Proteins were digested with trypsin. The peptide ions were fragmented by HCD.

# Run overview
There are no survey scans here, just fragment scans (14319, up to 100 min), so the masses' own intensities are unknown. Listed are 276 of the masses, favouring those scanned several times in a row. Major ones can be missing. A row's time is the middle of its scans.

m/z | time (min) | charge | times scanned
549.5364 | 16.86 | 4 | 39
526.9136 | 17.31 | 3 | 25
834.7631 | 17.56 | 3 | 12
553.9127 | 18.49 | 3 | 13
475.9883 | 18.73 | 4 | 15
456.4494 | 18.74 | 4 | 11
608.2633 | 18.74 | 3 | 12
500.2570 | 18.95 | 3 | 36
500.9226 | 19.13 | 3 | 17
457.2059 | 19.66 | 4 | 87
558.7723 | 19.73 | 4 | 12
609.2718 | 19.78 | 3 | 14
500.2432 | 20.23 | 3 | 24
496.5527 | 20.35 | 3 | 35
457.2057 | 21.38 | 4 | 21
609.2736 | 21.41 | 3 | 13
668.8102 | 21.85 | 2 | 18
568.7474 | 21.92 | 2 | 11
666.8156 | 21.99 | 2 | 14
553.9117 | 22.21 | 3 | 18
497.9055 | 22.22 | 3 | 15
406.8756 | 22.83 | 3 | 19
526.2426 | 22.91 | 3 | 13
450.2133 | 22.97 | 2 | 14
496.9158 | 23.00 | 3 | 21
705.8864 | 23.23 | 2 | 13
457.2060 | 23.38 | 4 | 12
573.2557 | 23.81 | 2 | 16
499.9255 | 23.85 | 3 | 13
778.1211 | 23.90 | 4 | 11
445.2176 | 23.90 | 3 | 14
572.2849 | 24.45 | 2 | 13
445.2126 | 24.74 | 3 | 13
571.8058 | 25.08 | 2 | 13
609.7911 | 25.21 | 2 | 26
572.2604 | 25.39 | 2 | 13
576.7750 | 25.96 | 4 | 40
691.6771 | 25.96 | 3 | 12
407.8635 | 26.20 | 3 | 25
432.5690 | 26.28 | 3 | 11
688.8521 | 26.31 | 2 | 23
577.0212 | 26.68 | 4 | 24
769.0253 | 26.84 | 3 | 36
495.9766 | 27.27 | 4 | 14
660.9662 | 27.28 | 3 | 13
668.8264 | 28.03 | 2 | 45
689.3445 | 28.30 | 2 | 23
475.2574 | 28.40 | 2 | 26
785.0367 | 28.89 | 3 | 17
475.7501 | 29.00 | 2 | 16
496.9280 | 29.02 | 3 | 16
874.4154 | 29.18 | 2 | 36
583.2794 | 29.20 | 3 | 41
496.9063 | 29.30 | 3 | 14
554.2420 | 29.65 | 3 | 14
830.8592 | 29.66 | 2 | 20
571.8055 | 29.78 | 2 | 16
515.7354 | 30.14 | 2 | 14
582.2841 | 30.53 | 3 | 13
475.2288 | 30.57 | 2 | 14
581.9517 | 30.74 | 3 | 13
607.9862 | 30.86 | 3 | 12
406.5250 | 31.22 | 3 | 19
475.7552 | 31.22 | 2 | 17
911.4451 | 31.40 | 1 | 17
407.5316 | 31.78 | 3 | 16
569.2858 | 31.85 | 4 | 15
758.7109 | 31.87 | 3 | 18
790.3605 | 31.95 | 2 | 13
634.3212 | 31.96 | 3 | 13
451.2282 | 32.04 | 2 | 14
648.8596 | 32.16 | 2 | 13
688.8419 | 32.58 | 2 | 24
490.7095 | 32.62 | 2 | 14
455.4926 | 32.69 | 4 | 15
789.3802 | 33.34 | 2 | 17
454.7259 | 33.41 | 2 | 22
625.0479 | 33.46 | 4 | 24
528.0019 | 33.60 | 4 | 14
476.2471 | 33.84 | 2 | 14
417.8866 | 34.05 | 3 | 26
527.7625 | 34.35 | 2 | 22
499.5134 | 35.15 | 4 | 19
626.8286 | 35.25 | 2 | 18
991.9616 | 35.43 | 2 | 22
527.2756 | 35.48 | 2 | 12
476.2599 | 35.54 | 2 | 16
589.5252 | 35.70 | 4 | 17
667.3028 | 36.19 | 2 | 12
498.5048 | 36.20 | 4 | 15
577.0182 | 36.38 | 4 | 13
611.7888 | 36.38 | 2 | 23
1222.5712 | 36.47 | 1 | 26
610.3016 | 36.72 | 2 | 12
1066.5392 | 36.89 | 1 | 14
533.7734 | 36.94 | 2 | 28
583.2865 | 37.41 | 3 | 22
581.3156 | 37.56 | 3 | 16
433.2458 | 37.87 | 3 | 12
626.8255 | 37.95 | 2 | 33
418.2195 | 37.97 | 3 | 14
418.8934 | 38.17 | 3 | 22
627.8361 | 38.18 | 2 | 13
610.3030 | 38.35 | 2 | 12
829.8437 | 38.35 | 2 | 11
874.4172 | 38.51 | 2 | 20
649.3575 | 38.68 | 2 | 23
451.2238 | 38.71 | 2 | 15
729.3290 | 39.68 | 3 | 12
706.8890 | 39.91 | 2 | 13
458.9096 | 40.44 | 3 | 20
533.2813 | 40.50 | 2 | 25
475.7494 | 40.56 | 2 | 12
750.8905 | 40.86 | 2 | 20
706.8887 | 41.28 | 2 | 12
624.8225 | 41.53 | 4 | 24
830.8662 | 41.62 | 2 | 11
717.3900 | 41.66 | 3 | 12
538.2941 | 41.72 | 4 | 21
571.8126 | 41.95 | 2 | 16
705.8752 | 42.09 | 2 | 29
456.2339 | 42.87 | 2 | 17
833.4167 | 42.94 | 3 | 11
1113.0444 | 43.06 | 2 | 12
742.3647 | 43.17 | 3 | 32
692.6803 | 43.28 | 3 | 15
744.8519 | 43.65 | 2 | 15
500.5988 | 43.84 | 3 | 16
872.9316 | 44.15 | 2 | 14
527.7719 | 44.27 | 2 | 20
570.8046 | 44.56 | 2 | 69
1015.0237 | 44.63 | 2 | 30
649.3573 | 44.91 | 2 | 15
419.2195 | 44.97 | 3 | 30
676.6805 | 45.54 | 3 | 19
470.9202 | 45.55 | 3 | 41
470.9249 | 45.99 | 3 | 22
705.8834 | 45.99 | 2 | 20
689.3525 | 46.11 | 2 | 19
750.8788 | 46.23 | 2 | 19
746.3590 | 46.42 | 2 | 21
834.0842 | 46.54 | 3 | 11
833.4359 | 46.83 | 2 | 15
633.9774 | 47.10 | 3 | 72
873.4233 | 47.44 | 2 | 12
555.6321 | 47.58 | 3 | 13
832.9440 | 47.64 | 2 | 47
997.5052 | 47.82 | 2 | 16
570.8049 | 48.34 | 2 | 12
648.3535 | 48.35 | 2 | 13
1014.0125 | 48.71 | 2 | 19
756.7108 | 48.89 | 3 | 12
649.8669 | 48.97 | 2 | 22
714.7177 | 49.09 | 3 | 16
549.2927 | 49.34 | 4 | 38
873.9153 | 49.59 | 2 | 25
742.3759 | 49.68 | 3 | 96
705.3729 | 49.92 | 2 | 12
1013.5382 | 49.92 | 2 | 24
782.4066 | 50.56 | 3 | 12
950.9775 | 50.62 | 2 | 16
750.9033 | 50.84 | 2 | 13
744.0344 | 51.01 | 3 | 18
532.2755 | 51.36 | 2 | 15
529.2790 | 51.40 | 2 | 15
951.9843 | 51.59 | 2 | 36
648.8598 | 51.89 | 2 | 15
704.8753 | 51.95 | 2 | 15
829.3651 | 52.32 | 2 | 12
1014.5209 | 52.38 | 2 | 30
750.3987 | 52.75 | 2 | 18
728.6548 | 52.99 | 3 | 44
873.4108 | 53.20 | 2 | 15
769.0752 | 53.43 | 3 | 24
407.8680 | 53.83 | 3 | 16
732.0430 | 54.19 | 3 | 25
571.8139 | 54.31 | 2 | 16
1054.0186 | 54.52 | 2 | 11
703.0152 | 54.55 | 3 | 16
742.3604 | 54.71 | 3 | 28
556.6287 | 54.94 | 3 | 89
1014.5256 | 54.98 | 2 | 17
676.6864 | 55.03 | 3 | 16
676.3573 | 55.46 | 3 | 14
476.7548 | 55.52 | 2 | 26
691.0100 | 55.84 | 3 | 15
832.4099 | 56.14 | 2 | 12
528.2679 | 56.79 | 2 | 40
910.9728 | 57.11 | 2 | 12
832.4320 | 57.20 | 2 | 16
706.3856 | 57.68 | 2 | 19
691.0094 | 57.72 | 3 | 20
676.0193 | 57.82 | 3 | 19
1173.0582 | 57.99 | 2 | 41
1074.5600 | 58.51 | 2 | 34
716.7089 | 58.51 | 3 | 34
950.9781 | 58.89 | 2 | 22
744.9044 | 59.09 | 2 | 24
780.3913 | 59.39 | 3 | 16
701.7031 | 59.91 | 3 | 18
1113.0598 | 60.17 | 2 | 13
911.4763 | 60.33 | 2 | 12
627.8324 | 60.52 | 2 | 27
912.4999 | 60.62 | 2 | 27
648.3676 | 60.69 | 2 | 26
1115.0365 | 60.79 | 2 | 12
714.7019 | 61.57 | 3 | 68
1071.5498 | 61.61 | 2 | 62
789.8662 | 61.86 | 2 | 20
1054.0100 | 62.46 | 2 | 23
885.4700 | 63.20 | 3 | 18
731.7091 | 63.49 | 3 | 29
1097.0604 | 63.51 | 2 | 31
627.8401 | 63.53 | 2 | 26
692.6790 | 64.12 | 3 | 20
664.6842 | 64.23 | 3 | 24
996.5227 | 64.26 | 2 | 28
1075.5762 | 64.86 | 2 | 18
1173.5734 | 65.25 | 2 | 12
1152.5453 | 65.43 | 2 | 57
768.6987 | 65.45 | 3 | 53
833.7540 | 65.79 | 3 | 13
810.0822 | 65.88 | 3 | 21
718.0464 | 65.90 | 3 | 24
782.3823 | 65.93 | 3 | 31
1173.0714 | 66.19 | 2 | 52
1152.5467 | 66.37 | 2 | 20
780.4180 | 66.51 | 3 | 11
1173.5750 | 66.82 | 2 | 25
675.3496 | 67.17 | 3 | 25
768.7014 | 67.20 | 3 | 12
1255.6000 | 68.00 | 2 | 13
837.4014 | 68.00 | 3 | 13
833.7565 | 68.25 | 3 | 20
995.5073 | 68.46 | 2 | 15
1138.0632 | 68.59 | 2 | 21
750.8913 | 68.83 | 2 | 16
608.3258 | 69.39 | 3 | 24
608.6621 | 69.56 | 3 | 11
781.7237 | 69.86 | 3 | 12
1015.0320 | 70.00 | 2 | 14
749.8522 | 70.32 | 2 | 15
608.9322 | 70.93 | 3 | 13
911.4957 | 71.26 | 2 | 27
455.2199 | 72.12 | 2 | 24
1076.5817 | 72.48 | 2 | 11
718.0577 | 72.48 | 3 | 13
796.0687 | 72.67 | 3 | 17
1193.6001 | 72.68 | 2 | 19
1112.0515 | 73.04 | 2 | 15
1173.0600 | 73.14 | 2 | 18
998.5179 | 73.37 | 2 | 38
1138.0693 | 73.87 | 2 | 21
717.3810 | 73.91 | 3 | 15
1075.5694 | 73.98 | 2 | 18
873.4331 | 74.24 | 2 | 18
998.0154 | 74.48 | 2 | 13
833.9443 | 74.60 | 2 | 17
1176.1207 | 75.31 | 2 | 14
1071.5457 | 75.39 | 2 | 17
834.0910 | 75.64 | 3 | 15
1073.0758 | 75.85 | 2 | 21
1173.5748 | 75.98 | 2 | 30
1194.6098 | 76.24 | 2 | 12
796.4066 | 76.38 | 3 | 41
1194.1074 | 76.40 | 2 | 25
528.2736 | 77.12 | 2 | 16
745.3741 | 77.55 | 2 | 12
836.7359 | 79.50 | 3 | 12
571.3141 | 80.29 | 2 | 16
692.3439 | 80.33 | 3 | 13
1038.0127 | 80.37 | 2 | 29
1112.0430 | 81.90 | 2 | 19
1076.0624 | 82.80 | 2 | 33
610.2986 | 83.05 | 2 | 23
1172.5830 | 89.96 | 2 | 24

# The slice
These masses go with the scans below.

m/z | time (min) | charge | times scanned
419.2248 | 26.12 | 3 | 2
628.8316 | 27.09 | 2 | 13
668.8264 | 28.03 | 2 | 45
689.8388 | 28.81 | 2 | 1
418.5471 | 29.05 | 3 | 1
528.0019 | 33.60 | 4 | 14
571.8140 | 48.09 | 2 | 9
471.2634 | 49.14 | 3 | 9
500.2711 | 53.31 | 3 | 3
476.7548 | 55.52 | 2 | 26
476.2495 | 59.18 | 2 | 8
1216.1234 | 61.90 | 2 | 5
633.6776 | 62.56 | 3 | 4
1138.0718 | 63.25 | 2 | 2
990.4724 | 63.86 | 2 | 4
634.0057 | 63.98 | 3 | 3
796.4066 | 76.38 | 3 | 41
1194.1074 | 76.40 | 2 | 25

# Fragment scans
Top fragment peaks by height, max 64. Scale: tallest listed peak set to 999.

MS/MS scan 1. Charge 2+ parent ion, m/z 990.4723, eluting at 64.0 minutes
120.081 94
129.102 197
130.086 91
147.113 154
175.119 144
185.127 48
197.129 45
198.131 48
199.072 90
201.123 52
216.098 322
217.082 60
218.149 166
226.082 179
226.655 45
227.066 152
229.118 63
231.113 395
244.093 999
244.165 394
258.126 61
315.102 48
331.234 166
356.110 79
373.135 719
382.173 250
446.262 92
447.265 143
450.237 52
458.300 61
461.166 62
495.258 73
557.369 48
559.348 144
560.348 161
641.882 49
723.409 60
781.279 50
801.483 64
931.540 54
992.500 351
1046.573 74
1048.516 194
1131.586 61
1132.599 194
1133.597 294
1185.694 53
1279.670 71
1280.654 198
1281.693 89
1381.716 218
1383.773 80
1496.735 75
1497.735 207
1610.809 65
Suggested sequence: QESLEDFSDQEILDLAK [0.90]
Assigned peaks: 129.102 -> y1-18 | 331.234 -> y3 | 218.149 -> y2 | 147.113 -> y1 | 559.348 -> y5 | 120.081 -> immonium F | 446.262 -> y4 | 130.086 -> y1-17 | 801.483 -> y7 | 1131.586 -> y10 | 201.123 -> y2-17

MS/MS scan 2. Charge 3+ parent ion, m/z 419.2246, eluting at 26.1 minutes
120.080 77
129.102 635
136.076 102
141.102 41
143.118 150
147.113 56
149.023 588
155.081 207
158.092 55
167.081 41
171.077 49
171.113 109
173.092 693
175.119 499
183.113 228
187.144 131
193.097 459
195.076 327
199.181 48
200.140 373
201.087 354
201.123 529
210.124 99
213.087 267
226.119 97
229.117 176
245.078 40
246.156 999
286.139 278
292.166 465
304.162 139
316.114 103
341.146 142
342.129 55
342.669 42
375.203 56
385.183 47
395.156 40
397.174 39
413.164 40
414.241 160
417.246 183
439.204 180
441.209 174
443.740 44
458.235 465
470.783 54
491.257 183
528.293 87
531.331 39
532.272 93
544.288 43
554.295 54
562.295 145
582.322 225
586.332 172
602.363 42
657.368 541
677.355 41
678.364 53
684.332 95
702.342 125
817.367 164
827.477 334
Suggested sequence: AEDIGIAKPDAR [0.99]
Assigned peaks: 246.156 -> y2 | 173.092 -> a2 | 657.368 -> y6 | 175.119 -> y1 | 458.235 -> y4 | 201.087 -> b2 | 827.477 -> y8 | 286.139 -> internal DIG | 441.209 -> y4-17 | 586.332 -> y5 | 414.241 -> y8(2+) | 316.114 -> b3 | 532.272 -> b11-18(2+) | 528.293 -> y10(2+) | 158.092 -> y1-17 | 470.783 -> y9(2+)

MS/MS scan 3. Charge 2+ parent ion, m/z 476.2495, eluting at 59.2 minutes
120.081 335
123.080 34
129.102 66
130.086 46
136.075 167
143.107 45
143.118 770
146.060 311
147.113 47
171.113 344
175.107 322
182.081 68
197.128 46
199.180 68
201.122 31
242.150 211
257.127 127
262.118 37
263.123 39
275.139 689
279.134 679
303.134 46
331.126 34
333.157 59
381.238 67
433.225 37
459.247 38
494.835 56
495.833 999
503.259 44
Suggested sequence: GIAVFNAPY [0.95]
Assigned peaks: 143.118 -> a2 | 279.134 -> y2 | 171.113 -> b2 | 120.081 -> immonium F | 242.150 -> b3 | 136.075 -> immonium Y | 182.081 -> y1 | 333.157 -> internal FNA | 262.118 -> internal FN

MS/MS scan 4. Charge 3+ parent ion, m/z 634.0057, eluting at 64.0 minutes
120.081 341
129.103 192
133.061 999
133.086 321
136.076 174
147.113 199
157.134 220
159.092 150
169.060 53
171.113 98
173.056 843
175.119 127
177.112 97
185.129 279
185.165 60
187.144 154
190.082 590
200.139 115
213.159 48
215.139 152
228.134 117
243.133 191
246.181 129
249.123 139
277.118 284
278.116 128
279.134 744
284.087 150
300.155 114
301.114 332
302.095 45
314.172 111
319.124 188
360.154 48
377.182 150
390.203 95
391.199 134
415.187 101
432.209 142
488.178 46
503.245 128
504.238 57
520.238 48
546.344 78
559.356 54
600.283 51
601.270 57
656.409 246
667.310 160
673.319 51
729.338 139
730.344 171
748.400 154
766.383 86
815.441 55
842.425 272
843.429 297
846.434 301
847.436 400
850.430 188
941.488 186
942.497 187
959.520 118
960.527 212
Suggested sequence: AKDN[Deamidated]ELGLVLGEDWIVK [0.85]; something else [0.15]
Assigned peaks: 846.434 -> y7 | 842.425 -> b8 | 147.113 -> y1 | 129.103 -> y1-18 | 942.497 -> y8-17 | 941.488 -> b9 | 159.092 -> immonium W | 729.338 -> b7 | 246.181 -> y2 | 959.520 -> y8 | 200.139 -> b2

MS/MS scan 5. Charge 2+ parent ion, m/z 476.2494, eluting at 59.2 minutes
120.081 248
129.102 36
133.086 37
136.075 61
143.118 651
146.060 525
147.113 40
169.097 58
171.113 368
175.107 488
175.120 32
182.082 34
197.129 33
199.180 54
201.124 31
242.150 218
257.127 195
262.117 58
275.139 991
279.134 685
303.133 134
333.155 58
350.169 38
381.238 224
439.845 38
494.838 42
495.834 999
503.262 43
The same precursor as scan 3 and at about the same time. Shared peaks include that scan's b2, b3, y1 and y2.
Suggested sequence: GIAVFNAPY [0.98]
Assigned peaks: 279.134 -> y2 | 143.118 -> a2 | 171.113 -> b2 | 120.081 -> immonium F | 242.150 -> b3 | 136.075 -> immonium Y | 333.155 -> internal FNA | 350.169 -> y3 | 182.082 -> y1

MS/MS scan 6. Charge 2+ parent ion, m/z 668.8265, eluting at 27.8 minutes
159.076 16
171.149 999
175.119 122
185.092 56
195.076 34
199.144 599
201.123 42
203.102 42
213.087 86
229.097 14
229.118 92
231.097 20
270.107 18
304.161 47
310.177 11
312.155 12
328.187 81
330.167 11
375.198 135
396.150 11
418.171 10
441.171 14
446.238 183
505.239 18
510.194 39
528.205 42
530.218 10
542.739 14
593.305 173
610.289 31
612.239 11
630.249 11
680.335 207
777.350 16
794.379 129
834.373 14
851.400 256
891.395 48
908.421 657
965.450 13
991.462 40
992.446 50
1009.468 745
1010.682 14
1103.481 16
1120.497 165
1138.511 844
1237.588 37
Suggested sequence: VVETGGNSFAAER [0.99]
Assigned peaks: 171.149 -> a2 | 1138.511 -> y11 | 1009.468 -> y10 | 908.421 -> y9 | 199.144 -> b2 | 851.400 -> y8 | 680.335 -> y6 | 446.238 -> y4 | 593.305 -> y5 | 1120.497 -> y11-18 | 375.198 -> y3 | 794.379 -> y7 | 175.119 -> y1 | 229.118 -> internal VE | 213.087 -> internal ET-18 | 328.187 -> b3 | 992.446 -> y10-17 | 891.395 -> y9-17 | 304.161 -> y2 | 201.123 -> internal VE-28 | 203.102 -> internal ET-28 | 991.462 -> y10-18 | 1237.588 -> y12 | 610.289 -> y12-18(2+) | 231.097 -> internal ET | 505.239 -> y10(2+) | 777.350 -> y7-17 | 159.076 -> internal TG | 834.373 -> y8-17 | 312.155 -> internal VET-18 | 330.167 -> internal VET | 310.177 -> b3-18

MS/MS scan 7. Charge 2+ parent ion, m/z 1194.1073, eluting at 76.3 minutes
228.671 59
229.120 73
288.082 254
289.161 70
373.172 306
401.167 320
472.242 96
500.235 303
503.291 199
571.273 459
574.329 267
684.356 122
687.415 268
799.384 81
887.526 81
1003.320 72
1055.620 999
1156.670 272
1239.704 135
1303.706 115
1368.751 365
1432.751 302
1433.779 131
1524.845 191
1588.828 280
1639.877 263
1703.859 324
Suggested sequence: N[Deamidated]GDIVALDGVEM[Oxidation]TPATVLATLNR [0.98]
Assigned peaks: 1055.620 -> y10 | 571.273 -> b6 | 1368.751 -> y13-64 | 1703.859 -> y16 | 401.167 -> b4 | 373.172 -> a4 | 500.235 -> b5 | 1432.751 -> y13 | 1588.828 -> y15 | 1156.670 -> y11 | 687.415 -> y6 | 574.329 -> y5 | 288.082 -> b3 | 503.291 -> y4 | 1524.845 -> y15-64 | 1239.704 -> y12-64 | 684.356 -> b7 | 1303.706 -> y12 | 472.242 -> a5 | 799.384 -> b8 | 887.526 -> y8 | 229.120 -> internal DI | 289.161 -> y2

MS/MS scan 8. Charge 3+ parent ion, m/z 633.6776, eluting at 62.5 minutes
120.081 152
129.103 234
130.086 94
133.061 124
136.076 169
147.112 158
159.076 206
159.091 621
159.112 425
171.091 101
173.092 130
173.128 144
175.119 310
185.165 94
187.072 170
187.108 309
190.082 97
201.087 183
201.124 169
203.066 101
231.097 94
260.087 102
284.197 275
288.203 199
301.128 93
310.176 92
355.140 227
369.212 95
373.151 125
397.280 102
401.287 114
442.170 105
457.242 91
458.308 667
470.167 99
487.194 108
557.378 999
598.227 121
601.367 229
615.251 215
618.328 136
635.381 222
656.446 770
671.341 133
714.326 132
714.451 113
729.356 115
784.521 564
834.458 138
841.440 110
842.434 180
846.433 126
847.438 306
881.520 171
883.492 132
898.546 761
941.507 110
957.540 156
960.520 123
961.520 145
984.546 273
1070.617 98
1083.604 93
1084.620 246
Relative to scan 4, this peptide measures about 0.98 Da lighter. The peaks in common include that scan's y1 and y7. Shifted by that mass: that scan's b8 to 841.440.
Suggested sequence: AKDNELGLVLGEDWIVK [0.90]
Assigned peaks: 159.091 -> immonium W | 129.103 -> y1-18 | 147.112 -> y1 | 671.341 -> b6 | 846.433 -> y7 | 841.440 -> b8 | 941.507 -> y8-18 | 130.086 -> y1-17

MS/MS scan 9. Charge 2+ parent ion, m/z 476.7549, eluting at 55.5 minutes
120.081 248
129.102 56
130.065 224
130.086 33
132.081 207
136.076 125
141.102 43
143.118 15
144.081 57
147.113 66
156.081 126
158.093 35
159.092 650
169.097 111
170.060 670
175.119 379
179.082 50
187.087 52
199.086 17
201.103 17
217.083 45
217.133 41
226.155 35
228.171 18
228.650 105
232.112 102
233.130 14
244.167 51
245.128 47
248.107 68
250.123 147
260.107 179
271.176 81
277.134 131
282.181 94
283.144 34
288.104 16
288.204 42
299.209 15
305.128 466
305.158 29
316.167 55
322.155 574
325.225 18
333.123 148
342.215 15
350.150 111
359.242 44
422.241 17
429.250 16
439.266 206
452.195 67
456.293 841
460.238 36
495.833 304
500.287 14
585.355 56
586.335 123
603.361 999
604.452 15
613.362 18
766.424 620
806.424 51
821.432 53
Suggested sequence: WYFPAIR [0.99]
Assigned peaks: 603.361 -> y5 | 456.293 -> y4 | 159.092 -> immonium W | 766.424 -> y6 | 322.155 -> a2 | 175.119 -> y1 | 120.081 -> immonium F | 439.266 -> y4-17 | 136.076 -> immonium Y | 586.335 -> y5-17 | 169.097 -> internal PA | 350.150 -> b2 | 228.650 -> y4(2+) | 282.181 -> internal PAI | 271.176 -> y2-17 | 316.167 -> internal FPA | 245.128 -> internal FP | 359.242 -> y3 | 141.102 -> internal PA-28 | 288.204 -> y2 | 217.133 -> internal FP-28 | 158.093 -> y1-17 | 429.250 -> internal FPAI | 342.215 -> y3-17

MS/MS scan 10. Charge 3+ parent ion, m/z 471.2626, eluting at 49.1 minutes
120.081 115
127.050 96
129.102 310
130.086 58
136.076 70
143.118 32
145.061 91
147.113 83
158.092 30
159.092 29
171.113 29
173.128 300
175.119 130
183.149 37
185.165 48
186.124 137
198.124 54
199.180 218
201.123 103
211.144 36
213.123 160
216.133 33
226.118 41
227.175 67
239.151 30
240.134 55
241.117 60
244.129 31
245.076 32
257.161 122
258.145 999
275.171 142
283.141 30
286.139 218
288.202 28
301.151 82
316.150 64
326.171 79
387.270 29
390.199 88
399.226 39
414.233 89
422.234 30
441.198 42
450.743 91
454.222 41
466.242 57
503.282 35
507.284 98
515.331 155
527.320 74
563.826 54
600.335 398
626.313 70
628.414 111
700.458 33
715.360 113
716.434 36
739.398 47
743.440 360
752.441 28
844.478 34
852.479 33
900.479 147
Suggested sequence: [Carbamidomethyl]-DLLLGKDPIDQK [0.35]; [Carbamidomethyl]-DLLLGKDPLDQK [0.35]; something else [0.30]
Assigned peaks (first sequence): 258.145 -> a2 | 600.335 -> y5 | 129.102 -> y1-18 | 199.180 -> internal LL-28 | 286.139 -> b2 | 900.479 -> y8 | 275.171 -> y2 | 186.124 -> internal GK | 257.161 -> y2-18 | 715.360 -> y6 | 507.284 -> y9(2+) | 145.061 -> a1 | 450.743 -> y8(2+) | 414.233 -> internal LGKD | 390.199 -> y3 | 147.113 -> y1 | 301.151 -> internal GKD | 326.171 -> internal DPI | 227.175 -> internal LL | 130.086 -> y1-17 | 563.826 -> y10(2+) | 441.198 -> internal DPID | 399.226 -> b3 | 183.149 -> internal PI-28 | 211.144 -> internal PI | 503.282 -> y4 | 216.133 -> internal KD-28 | 143.118 -> internal LG-28 | 244.129 -> internal KD | 422.234 -> y7(2+) | 171.113 -> internal LG

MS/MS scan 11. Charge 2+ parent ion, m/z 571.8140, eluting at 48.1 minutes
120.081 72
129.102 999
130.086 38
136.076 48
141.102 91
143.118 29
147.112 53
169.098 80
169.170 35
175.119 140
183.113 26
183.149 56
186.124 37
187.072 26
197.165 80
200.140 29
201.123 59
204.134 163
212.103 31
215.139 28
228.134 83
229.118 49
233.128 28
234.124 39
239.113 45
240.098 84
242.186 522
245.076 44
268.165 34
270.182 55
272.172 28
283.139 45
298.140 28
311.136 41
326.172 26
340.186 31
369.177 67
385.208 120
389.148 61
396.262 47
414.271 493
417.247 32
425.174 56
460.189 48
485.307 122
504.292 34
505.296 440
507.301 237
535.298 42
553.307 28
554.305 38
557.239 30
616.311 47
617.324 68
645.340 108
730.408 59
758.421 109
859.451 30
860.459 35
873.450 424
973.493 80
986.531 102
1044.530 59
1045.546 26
Suggested sequence: [Carbamidomethyl]-VIDLC[Carbamidomethyl]APIGK [0.90]
Assigned peaks: 129.102 -> a1 | 242.186 -> a2 | 414.271 -> y4 | 873.450 -> y8 | 204.134 -> y2 | 485.307 -> y5 | 385.208 -> b3 | 758.421 -> y7 | 645.340 -> y6 | 986.531 -> y9 | 141.102 -> internal AP-28 | 169.098 -> internal AP | 389.148 -> internal DLC[Carbamidomethyl] | 201.123 -> internal ID-28 | 270.182 -> b2 | 147.112 -> y1 | 229.118 -> internal ID | 460.189 -> internal DLC[Carbamidomethyl]A | 396.262 -> y4-18 | 130.086 -> y1-17 | 186.124 -> y2-18 | 268.165 -> internal PIG

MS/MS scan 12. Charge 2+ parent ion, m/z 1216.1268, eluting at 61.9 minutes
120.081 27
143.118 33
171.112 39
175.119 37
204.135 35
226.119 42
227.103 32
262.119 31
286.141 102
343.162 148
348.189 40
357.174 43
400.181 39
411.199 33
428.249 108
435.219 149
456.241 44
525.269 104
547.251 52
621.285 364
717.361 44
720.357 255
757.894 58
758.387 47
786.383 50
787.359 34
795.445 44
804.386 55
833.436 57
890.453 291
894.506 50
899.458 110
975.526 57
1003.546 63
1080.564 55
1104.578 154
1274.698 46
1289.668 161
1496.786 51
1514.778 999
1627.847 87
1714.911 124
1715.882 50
Suggested sequence: AVDGINFSLPQGQTLGIVGESGSGK [0.99]
Assigned peaks: 1514.778 -> y16 | 621.285 -> y7 | 890.453 -> y10 | 720.357 -> y8 | 1289.668 -> y14 | 1104.578 -> y12 | 435.219 -> y5 | 343.162 -> b4 | 1714.911 -> y18 | 899.458 -> b9-18 | 428.249 -> a5 | 286.141 -> b3 | 1627.847 -> y17 | 1003.546 -> y11 | 757.894 -> y16(2+) | 833.436 -> y9 | 804.386 -> b8 | 1496.786 -> y16-18 | 786.383 -> b8-18 | 717.361 -> b7 | 456.241 -> b5 | 226.119 -> internal PQ | 348.189 -> y4 | 171.112 -> b2 | 400.181 -> internal DGIN | 204.135 -> y2 | 787.359 -> b8-17 | 143.118 -> a2 | 411.199 -> internal PQGQ | 262.119 -> internal NF | 120.081 -> immonium F

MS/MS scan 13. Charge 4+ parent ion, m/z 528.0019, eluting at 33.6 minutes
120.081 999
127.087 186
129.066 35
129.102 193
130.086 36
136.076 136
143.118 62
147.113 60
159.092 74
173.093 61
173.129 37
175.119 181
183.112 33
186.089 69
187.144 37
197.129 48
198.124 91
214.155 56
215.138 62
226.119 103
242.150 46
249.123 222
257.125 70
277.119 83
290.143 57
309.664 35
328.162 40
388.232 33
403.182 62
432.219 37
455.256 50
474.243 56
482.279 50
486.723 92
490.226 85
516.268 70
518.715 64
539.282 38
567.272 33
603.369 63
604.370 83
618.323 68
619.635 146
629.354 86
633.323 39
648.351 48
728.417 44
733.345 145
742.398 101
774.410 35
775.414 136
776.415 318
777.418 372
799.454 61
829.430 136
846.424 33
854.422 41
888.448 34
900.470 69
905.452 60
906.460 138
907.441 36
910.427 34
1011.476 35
Suggested sequence: [Carbamidomethyl]-FGVEMIGANADTIDKAEDR [0.35]; something else [0.65]
Assigned peaks: 120.081 -> immonium F | 175.119 -> y1 | 733.345 -> y6 | 490.226 -> b4 | 257.125 -> internal ANA | 618.323 -> y5 | 290.143 -> y2 | 474.243 -> y8(2+) | 242.150 -> internal IGA | 309.664 -> y5(2+) | 910.427 -> b17(2+) | 846.424 -> y7 | 567.272 -> y10(2+)

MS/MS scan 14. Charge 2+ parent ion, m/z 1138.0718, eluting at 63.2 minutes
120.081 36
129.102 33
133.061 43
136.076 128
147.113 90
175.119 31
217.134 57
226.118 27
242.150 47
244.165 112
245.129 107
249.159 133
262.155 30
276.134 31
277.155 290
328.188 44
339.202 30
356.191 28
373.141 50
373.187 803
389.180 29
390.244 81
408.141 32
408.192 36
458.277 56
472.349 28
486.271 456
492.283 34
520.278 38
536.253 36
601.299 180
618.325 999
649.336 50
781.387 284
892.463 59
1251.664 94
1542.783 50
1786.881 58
Suggested sequence: YLLVDEYQDTNASQYLLVK [0.90]
Assigned peaks: 277.155 -> b2 | 249.159 -> a2 | 136.076 -> immonium Y | 1251.664 -> y11 | 147.113 -> y1 | 390.244 -> b3 | 1786.881 -> y15 | 1542.783 -> y13 | 328.188 -> internal LVD | 129.102 -> y1-18 | 408.141 -> internal DEY | 472.349 -> y4

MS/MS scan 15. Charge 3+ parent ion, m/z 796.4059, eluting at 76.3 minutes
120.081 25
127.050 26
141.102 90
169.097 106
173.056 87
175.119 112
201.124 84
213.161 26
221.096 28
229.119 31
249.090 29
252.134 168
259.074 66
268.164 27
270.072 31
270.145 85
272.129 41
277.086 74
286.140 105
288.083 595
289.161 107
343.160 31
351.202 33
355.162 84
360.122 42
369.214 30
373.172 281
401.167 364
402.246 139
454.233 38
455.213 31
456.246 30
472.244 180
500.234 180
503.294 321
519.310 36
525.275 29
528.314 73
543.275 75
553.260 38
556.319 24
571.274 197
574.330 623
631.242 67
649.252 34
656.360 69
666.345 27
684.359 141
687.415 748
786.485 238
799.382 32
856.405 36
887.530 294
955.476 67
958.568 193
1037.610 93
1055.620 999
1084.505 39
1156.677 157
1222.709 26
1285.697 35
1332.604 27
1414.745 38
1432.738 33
The same neutral mass as scan 7, at another charge and at about the same time. Recurring here: that scan's y2, y4, y5, y6, y8, y10, y11 and y13.
Suggested sequence: N[Deamidated]GDIVALDGVEM[Oxidation]TPATVLATLNR [0.98]
Assigned peaks: 1055.620 -> y10 | 687.415 -> y6 | 574.330 -> y5 | 288.083 -> b3 | 401.167 -> b4 | 503.294 -> y4 | 887.530 -> y8 | 373.172 -> a4 | 786.485 -> y7 | 571.274 -> b6 | 958.568 -> y9 | 500.234 -> b5 | 252.134 -> internal TPA-18 | 1156.677 -> y11 | 684.359 -> b7 | 402.246 -> y3 | 175.119 -> y1 | 289.161 -> y2 | 169.097 -> internal PA | 286.140 -> internal GDI | 1037.610 -> y10-18 | 141.102 -> internal PA-28 | 173.056 -> b2 | 270.145 -> internal TPA | 201.124 -> internal TV | 543.275 -> a6 | 277.086 -> internal EM[Oxidation] | 528.314 -> y10(2+) | 656.360 -> a7 | 955.476 -> b10 | 259.074 -> internal EM[Oxidation]-18 | 1084.505 -> b11 | 553.260 -> b6-18 | 1414.745 -> y13-18 | 856.405 -> b9 | 519.310 -> y10-18(2+) | 1285.697 -> y12-18 | 1432.738 -> y13 | 799.382 -> b8 | 229.119 -> internal DI | 270.072 -> b3-18 | 369.214 -> internal PATV | 249.090 -> internal M[Oxidation]T | 221.096 -> internal M[Oxidation]T-28 | 1332.604 -> b13 | 666.345 -> b7-18 | 213.161 -> internal IV | 556.319 -> y5-18

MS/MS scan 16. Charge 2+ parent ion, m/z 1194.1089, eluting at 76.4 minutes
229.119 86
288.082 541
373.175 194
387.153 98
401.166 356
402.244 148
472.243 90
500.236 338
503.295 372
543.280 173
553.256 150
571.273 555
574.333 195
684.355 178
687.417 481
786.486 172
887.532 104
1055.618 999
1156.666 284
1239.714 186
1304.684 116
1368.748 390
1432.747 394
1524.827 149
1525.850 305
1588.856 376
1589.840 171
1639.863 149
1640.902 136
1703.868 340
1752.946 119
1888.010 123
Same precursor as scan 7 and at about the same time. The peaks in common include that scan's y5, y6, y8, y10, y11, y13, y15 and y16.
Suggested sequence: N[Deamidated]GDIVALDGVEM[Oxidation]TPATVLATLNR [0.98]
Assigned peaks: 1055.618 -> y10 | 571.273 -> b6 | 288.082 -> b3 | 687.417 -> y6 | 1432.747 -> y13 | 1368.748 -> y13-64 | 1588.856 -> y15 | 503.295 -> y4 | 401.166 -> b4 | 1703.868 -> y16 | 500.236 -> b5 | 1156.666 -> y11 | 574.333 -> y5 | 373.175 -> a4 | 1239.714 -> y12-64 | 684.355 -> b7 | 543.280 -> a6 | 786.486 -> y7 | 553.256 -> b6-18 | 1639.863 -> y16-64 | 402.244 -> y3 | 1888.010 -> y18 | 1752.946 -> y17-64 | 887.532 -> y8 | 472.243 -> a5 | 229.119 -> internal DI

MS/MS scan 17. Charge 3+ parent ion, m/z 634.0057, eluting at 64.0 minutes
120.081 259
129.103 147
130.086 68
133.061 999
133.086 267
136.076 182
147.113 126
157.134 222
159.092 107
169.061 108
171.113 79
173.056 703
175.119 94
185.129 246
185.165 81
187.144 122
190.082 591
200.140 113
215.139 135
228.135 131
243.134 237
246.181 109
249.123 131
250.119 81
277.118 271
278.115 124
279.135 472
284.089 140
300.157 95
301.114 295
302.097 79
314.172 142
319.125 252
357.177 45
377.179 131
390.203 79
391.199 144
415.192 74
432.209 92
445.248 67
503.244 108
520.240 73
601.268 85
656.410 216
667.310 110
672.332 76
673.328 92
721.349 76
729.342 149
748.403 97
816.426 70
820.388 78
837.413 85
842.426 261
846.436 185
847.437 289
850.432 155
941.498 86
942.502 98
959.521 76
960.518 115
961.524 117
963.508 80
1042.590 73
The same precursor as scan 4 and at about the same time. The peaks in common include that scan's b2, b7, b8, b9, y1, y2, y7 and y8.
Suggested sequence: AKDN[Deamidated]ELGLVLGEDWIVK [0.85]; something else [0.15]
Assigned peaks: 842.426 -> b8 | 846.436 -> y7 | 729.342 -> b7 | 129.103 -> y1-18 | 147.113 -> y1 | 200.140 -> b2 | 246.181 -> y2 | 159.092 -> immonium W | 942.502 -> y8-17 | 941.498 -> b9 | 959.521 -> y8 | 130.086 -> y1-17

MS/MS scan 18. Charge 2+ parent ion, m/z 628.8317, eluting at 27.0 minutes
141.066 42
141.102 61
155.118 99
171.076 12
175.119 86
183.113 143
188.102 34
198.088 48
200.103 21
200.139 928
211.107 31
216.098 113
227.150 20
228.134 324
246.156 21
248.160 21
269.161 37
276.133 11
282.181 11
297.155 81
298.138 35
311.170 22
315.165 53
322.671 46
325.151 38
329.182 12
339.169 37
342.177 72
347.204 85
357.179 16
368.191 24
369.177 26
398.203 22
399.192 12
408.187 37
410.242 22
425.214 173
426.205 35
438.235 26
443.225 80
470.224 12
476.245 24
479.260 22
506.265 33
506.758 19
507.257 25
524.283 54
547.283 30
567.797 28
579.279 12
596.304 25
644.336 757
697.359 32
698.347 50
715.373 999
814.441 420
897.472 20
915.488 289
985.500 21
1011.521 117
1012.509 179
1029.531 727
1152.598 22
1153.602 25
Suggested sequence: NINTVAPAETAR [0.99]
Assigned peaks: 715.373 -> y7 | 200.139 -> a2 | 644.336 -> y6 | 1029.531 -> y10 | 814.441 -> y8 | 228.134 -> b2 | 915.488 -> y9 | 1012.509 -> y10-17 | 425.214 -> b4-18 | 216.098 -> internal NT | 175.119 -> y1 | 347.204 -> y3 | 297.155 -> internal NTV-18 | 443.225 -> b4 | 342.177 -> b3 | 524.283 -> b5-18 | 315.165 -> internal NTV | 698.347 -> y7-17 | 198.088 -> internal NT-18 | 322.671 -> y6(2+) | 325.151 -> b3-17 | 298.138 -> internal PAE | 188.102 -> internal NT-28 | 506.265 -> y10-18(2+) | 697.359 -> y7-18 | 211.107 -> b2-17 | 547.283 -> y5 | 369.177 -> internal APAE | 596.304 -> b6-17 | 476.245 -> y4 | 311.170 -> internal INT-18 | 246.156 -> y2 | 897.472 -> y9-18 | 506.758 -> y10-17(2+) | 329.182 -> internal INT | 470.224 -> internal PAETA

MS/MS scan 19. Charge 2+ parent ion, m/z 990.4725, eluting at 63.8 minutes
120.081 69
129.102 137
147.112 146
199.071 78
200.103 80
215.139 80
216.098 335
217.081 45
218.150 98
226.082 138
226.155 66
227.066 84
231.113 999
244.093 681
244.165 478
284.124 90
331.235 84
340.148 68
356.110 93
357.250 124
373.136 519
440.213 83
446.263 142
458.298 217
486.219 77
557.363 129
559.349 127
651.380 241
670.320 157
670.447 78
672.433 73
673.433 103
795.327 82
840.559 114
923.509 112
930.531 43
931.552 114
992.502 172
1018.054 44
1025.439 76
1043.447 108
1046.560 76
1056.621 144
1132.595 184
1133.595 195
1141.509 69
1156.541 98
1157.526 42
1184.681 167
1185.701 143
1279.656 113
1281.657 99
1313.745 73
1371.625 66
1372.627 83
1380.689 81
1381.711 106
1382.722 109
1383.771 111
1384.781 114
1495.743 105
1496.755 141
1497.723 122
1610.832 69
Same precursor as scan 1 and at about the same time. The peaks in common include that scan's y1, y2, y3, y4 and y5.
Suggested sequence: QESLEDFSDQEILDLAK [0.90]
Assigned peaks: 147.112 -> y1 | 446.263 -> y4 | 129.102 -> y1-18 | 559.349 -> y5 | 218.150 -> y2 | 331.235 -> y3 | 440.213 -> b4-18 | 672.433 -> y6 | 120.081 -> immonium F

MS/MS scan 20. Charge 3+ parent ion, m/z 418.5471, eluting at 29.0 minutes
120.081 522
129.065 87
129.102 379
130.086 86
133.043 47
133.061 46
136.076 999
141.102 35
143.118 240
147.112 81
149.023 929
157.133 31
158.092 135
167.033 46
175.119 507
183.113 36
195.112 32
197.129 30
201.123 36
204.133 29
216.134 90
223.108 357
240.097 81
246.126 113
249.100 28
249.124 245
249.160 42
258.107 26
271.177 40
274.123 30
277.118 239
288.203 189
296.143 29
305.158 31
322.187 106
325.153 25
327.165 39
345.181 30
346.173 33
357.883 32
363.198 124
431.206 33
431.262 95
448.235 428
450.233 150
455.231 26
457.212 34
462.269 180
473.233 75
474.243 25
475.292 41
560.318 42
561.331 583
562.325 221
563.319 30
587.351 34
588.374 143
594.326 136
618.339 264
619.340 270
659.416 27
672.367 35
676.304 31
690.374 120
Suggested sequence: SKEQYGLC[Carbamidomethyl]LR [0.99]
Assigned peaks: 136.076 -> immonium Y | 175.119 -> y1 | 448.235 -> y3 | 618.339 -> y5 | 288.203 -> y2 | 158.092 -> y1-17 | 216.134 -> b2 | 473.233 -> b4 | 133.043 -> immonium C(cam) | 271.177 -> y2-17 | 327.165 -> b3-18 | 431.206 -> y3-17 | 345.181 -> b3 | 455.231 -> y7(2+)

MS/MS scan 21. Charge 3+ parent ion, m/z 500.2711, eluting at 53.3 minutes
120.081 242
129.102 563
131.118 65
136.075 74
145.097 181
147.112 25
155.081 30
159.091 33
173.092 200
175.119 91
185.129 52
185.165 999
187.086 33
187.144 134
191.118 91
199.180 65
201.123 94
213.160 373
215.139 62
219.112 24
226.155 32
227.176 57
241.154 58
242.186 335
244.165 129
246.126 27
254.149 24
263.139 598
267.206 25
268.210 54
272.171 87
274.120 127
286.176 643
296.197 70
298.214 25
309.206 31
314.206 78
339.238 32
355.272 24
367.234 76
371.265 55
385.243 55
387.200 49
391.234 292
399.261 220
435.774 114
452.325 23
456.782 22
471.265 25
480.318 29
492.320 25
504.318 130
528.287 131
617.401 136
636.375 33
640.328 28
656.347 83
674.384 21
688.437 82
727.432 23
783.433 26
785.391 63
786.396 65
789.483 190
Suggested sequence: TLSWLIEQGAQPR [0.75]; something else [0.25]
Assigned peaks: 187.144 -> a2 | 528.287 -> y5 | 175.119 -> y1 | 272.171 -> y2 | 656.347 -> y6 | 785.391 -> y7 | 215.139 -> b2 | 159.091 -> immonium W | 471.265 -> y4

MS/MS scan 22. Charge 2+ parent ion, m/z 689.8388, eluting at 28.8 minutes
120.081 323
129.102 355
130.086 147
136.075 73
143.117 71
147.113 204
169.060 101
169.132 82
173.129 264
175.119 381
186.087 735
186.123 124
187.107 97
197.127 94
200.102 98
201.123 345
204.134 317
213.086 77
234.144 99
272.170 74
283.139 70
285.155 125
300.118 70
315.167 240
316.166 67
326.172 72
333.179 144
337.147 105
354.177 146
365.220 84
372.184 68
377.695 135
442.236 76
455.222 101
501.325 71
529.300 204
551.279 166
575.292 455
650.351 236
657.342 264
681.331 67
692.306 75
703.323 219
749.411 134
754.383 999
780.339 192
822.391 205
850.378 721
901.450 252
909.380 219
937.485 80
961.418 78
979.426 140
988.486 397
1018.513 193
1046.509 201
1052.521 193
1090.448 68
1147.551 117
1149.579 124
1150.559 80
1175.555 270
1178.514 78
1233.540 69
Suggested sequence: [Carbamidomethyl]-RVETC[Carbamidomethyl]FPVEGK [0.55]; RVE[Carbamidomethyl]TC[Carbamidomethyl]FPVEGK [0.15]; something else [0.30]
Assigned peaks (first sequence): 850.378 -> b6 | 129.102 -> y1-18 | 120.081 -> immonium F | 204.134 -> y2 | 1175.555 -> b9 | 315.167 -> y3-18 | 703.323 -> b5 | 822.391 -> a6 | 147.113 -> y1 | 529.300 -> y5 | 1046.509 -> b8 | 1018.513 -> a8 | 130.086 -> y1-17 | 333.179 -> y3 | 186.123 -> y2-18 | 1147.551 -> y10-18 | 187.107 -> y2-17 | 442.236 -> b3 | 326.172 -> internal PVE | 681.331 -> parent-17(2+)

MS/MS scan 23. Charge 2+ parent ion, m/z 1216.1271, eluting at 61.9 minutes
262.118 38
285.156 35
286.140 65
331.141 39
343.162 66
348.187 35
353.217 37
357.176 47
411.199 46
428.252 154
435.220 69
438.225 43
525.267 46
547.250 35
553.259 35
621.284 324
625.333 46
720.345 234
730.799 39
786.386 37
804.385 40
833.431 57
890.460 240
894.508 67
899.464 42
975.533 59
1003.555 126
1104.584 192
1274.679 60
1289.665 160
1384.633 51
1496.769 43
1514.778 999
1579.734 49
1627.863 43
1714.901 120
Same precursor as scan 12 and at about the same time. Shared peaks include that scan's y9, y10, y11, y12, y14, y16, y17 and y18.
Suggested sequence: AVDGINFSLPQGQTLGIVGESGSGK [0.99]
Assigned peaks: 1514.778 -> y16 | 621.284 -> y7 | 890.460 -> y10 | 720.345 -> y8 | 1104.584 -> y12 | 1289.665 -> y14 | 1003.555 -> y11 | 1714.901 -> y18 | 435.220 -> y5 | 343.162 -> b4 | 286.140 -> b3 | 833.431 -> y9 | 411.199 -> internal PQGQ | 625.333 -> internal PQGQTL | 1496.769 -> y16-18 | 1627.863 -> y17 | 899.464 -> b9-18 | 804.385 -> b8 | 262.118 -> internal NF | 786.386 -> b8-18 | 348.187 -> y4 | 553.259 -> b6-17 | 285.156 -> internal GIN

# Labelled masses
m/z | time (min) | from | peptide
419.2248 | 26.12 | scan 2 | AEDIGIAKPDAR
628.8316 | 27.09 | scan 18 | NINTVAPAETAR
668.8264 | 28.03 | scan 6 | VVETGGNSFAAER
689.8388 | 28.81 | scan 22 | [Carbamidomethyl]-RVETC[Carbamidomethyl]FPVEGK (uncertain)
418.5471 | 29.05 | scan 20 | SKEQYGLC[Carbamidomethyl]LR
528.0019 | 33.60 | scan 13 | [Carbamidomethyl]-FGVEMIGANADTIDKAEDR (only a guess)
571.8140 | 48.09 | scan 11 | [Carbamidomethyl]-VIDLC[Carbamidomethyl]APIGK
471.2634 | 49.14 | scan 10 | [Carbamidomethyl]-DLLLGKDPIDQK (only a guess)
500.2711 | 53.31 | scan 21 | TLSWLIEQGAQPR (uncertain)
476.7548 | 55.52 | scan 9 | WYFPAIR
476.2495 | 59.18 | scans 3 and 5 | GIAVFNAPY
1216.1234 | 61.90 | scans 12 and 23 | AVDGINFSLPQGQTLGIVGESGSGK
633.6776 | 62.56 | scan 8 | AKDNELGLVLGEDWIVK
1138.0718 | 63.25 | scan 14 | YLLVDEYQDTNASQYLLVK
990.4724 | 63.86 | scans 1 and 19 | QESLEDFSDQEILDLAK
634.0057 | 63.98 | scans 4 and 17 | AKDN[Deamidated]ELGLVLGEDWIVK
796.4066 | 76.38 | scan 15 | N[Deamidated]GDIVALDGVEM[Oxidation]TPATVLATLNR
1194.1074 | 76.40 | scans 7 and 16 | N[Deamidated]GDIVALDGVEM[Oxidation]TPATVLATLNR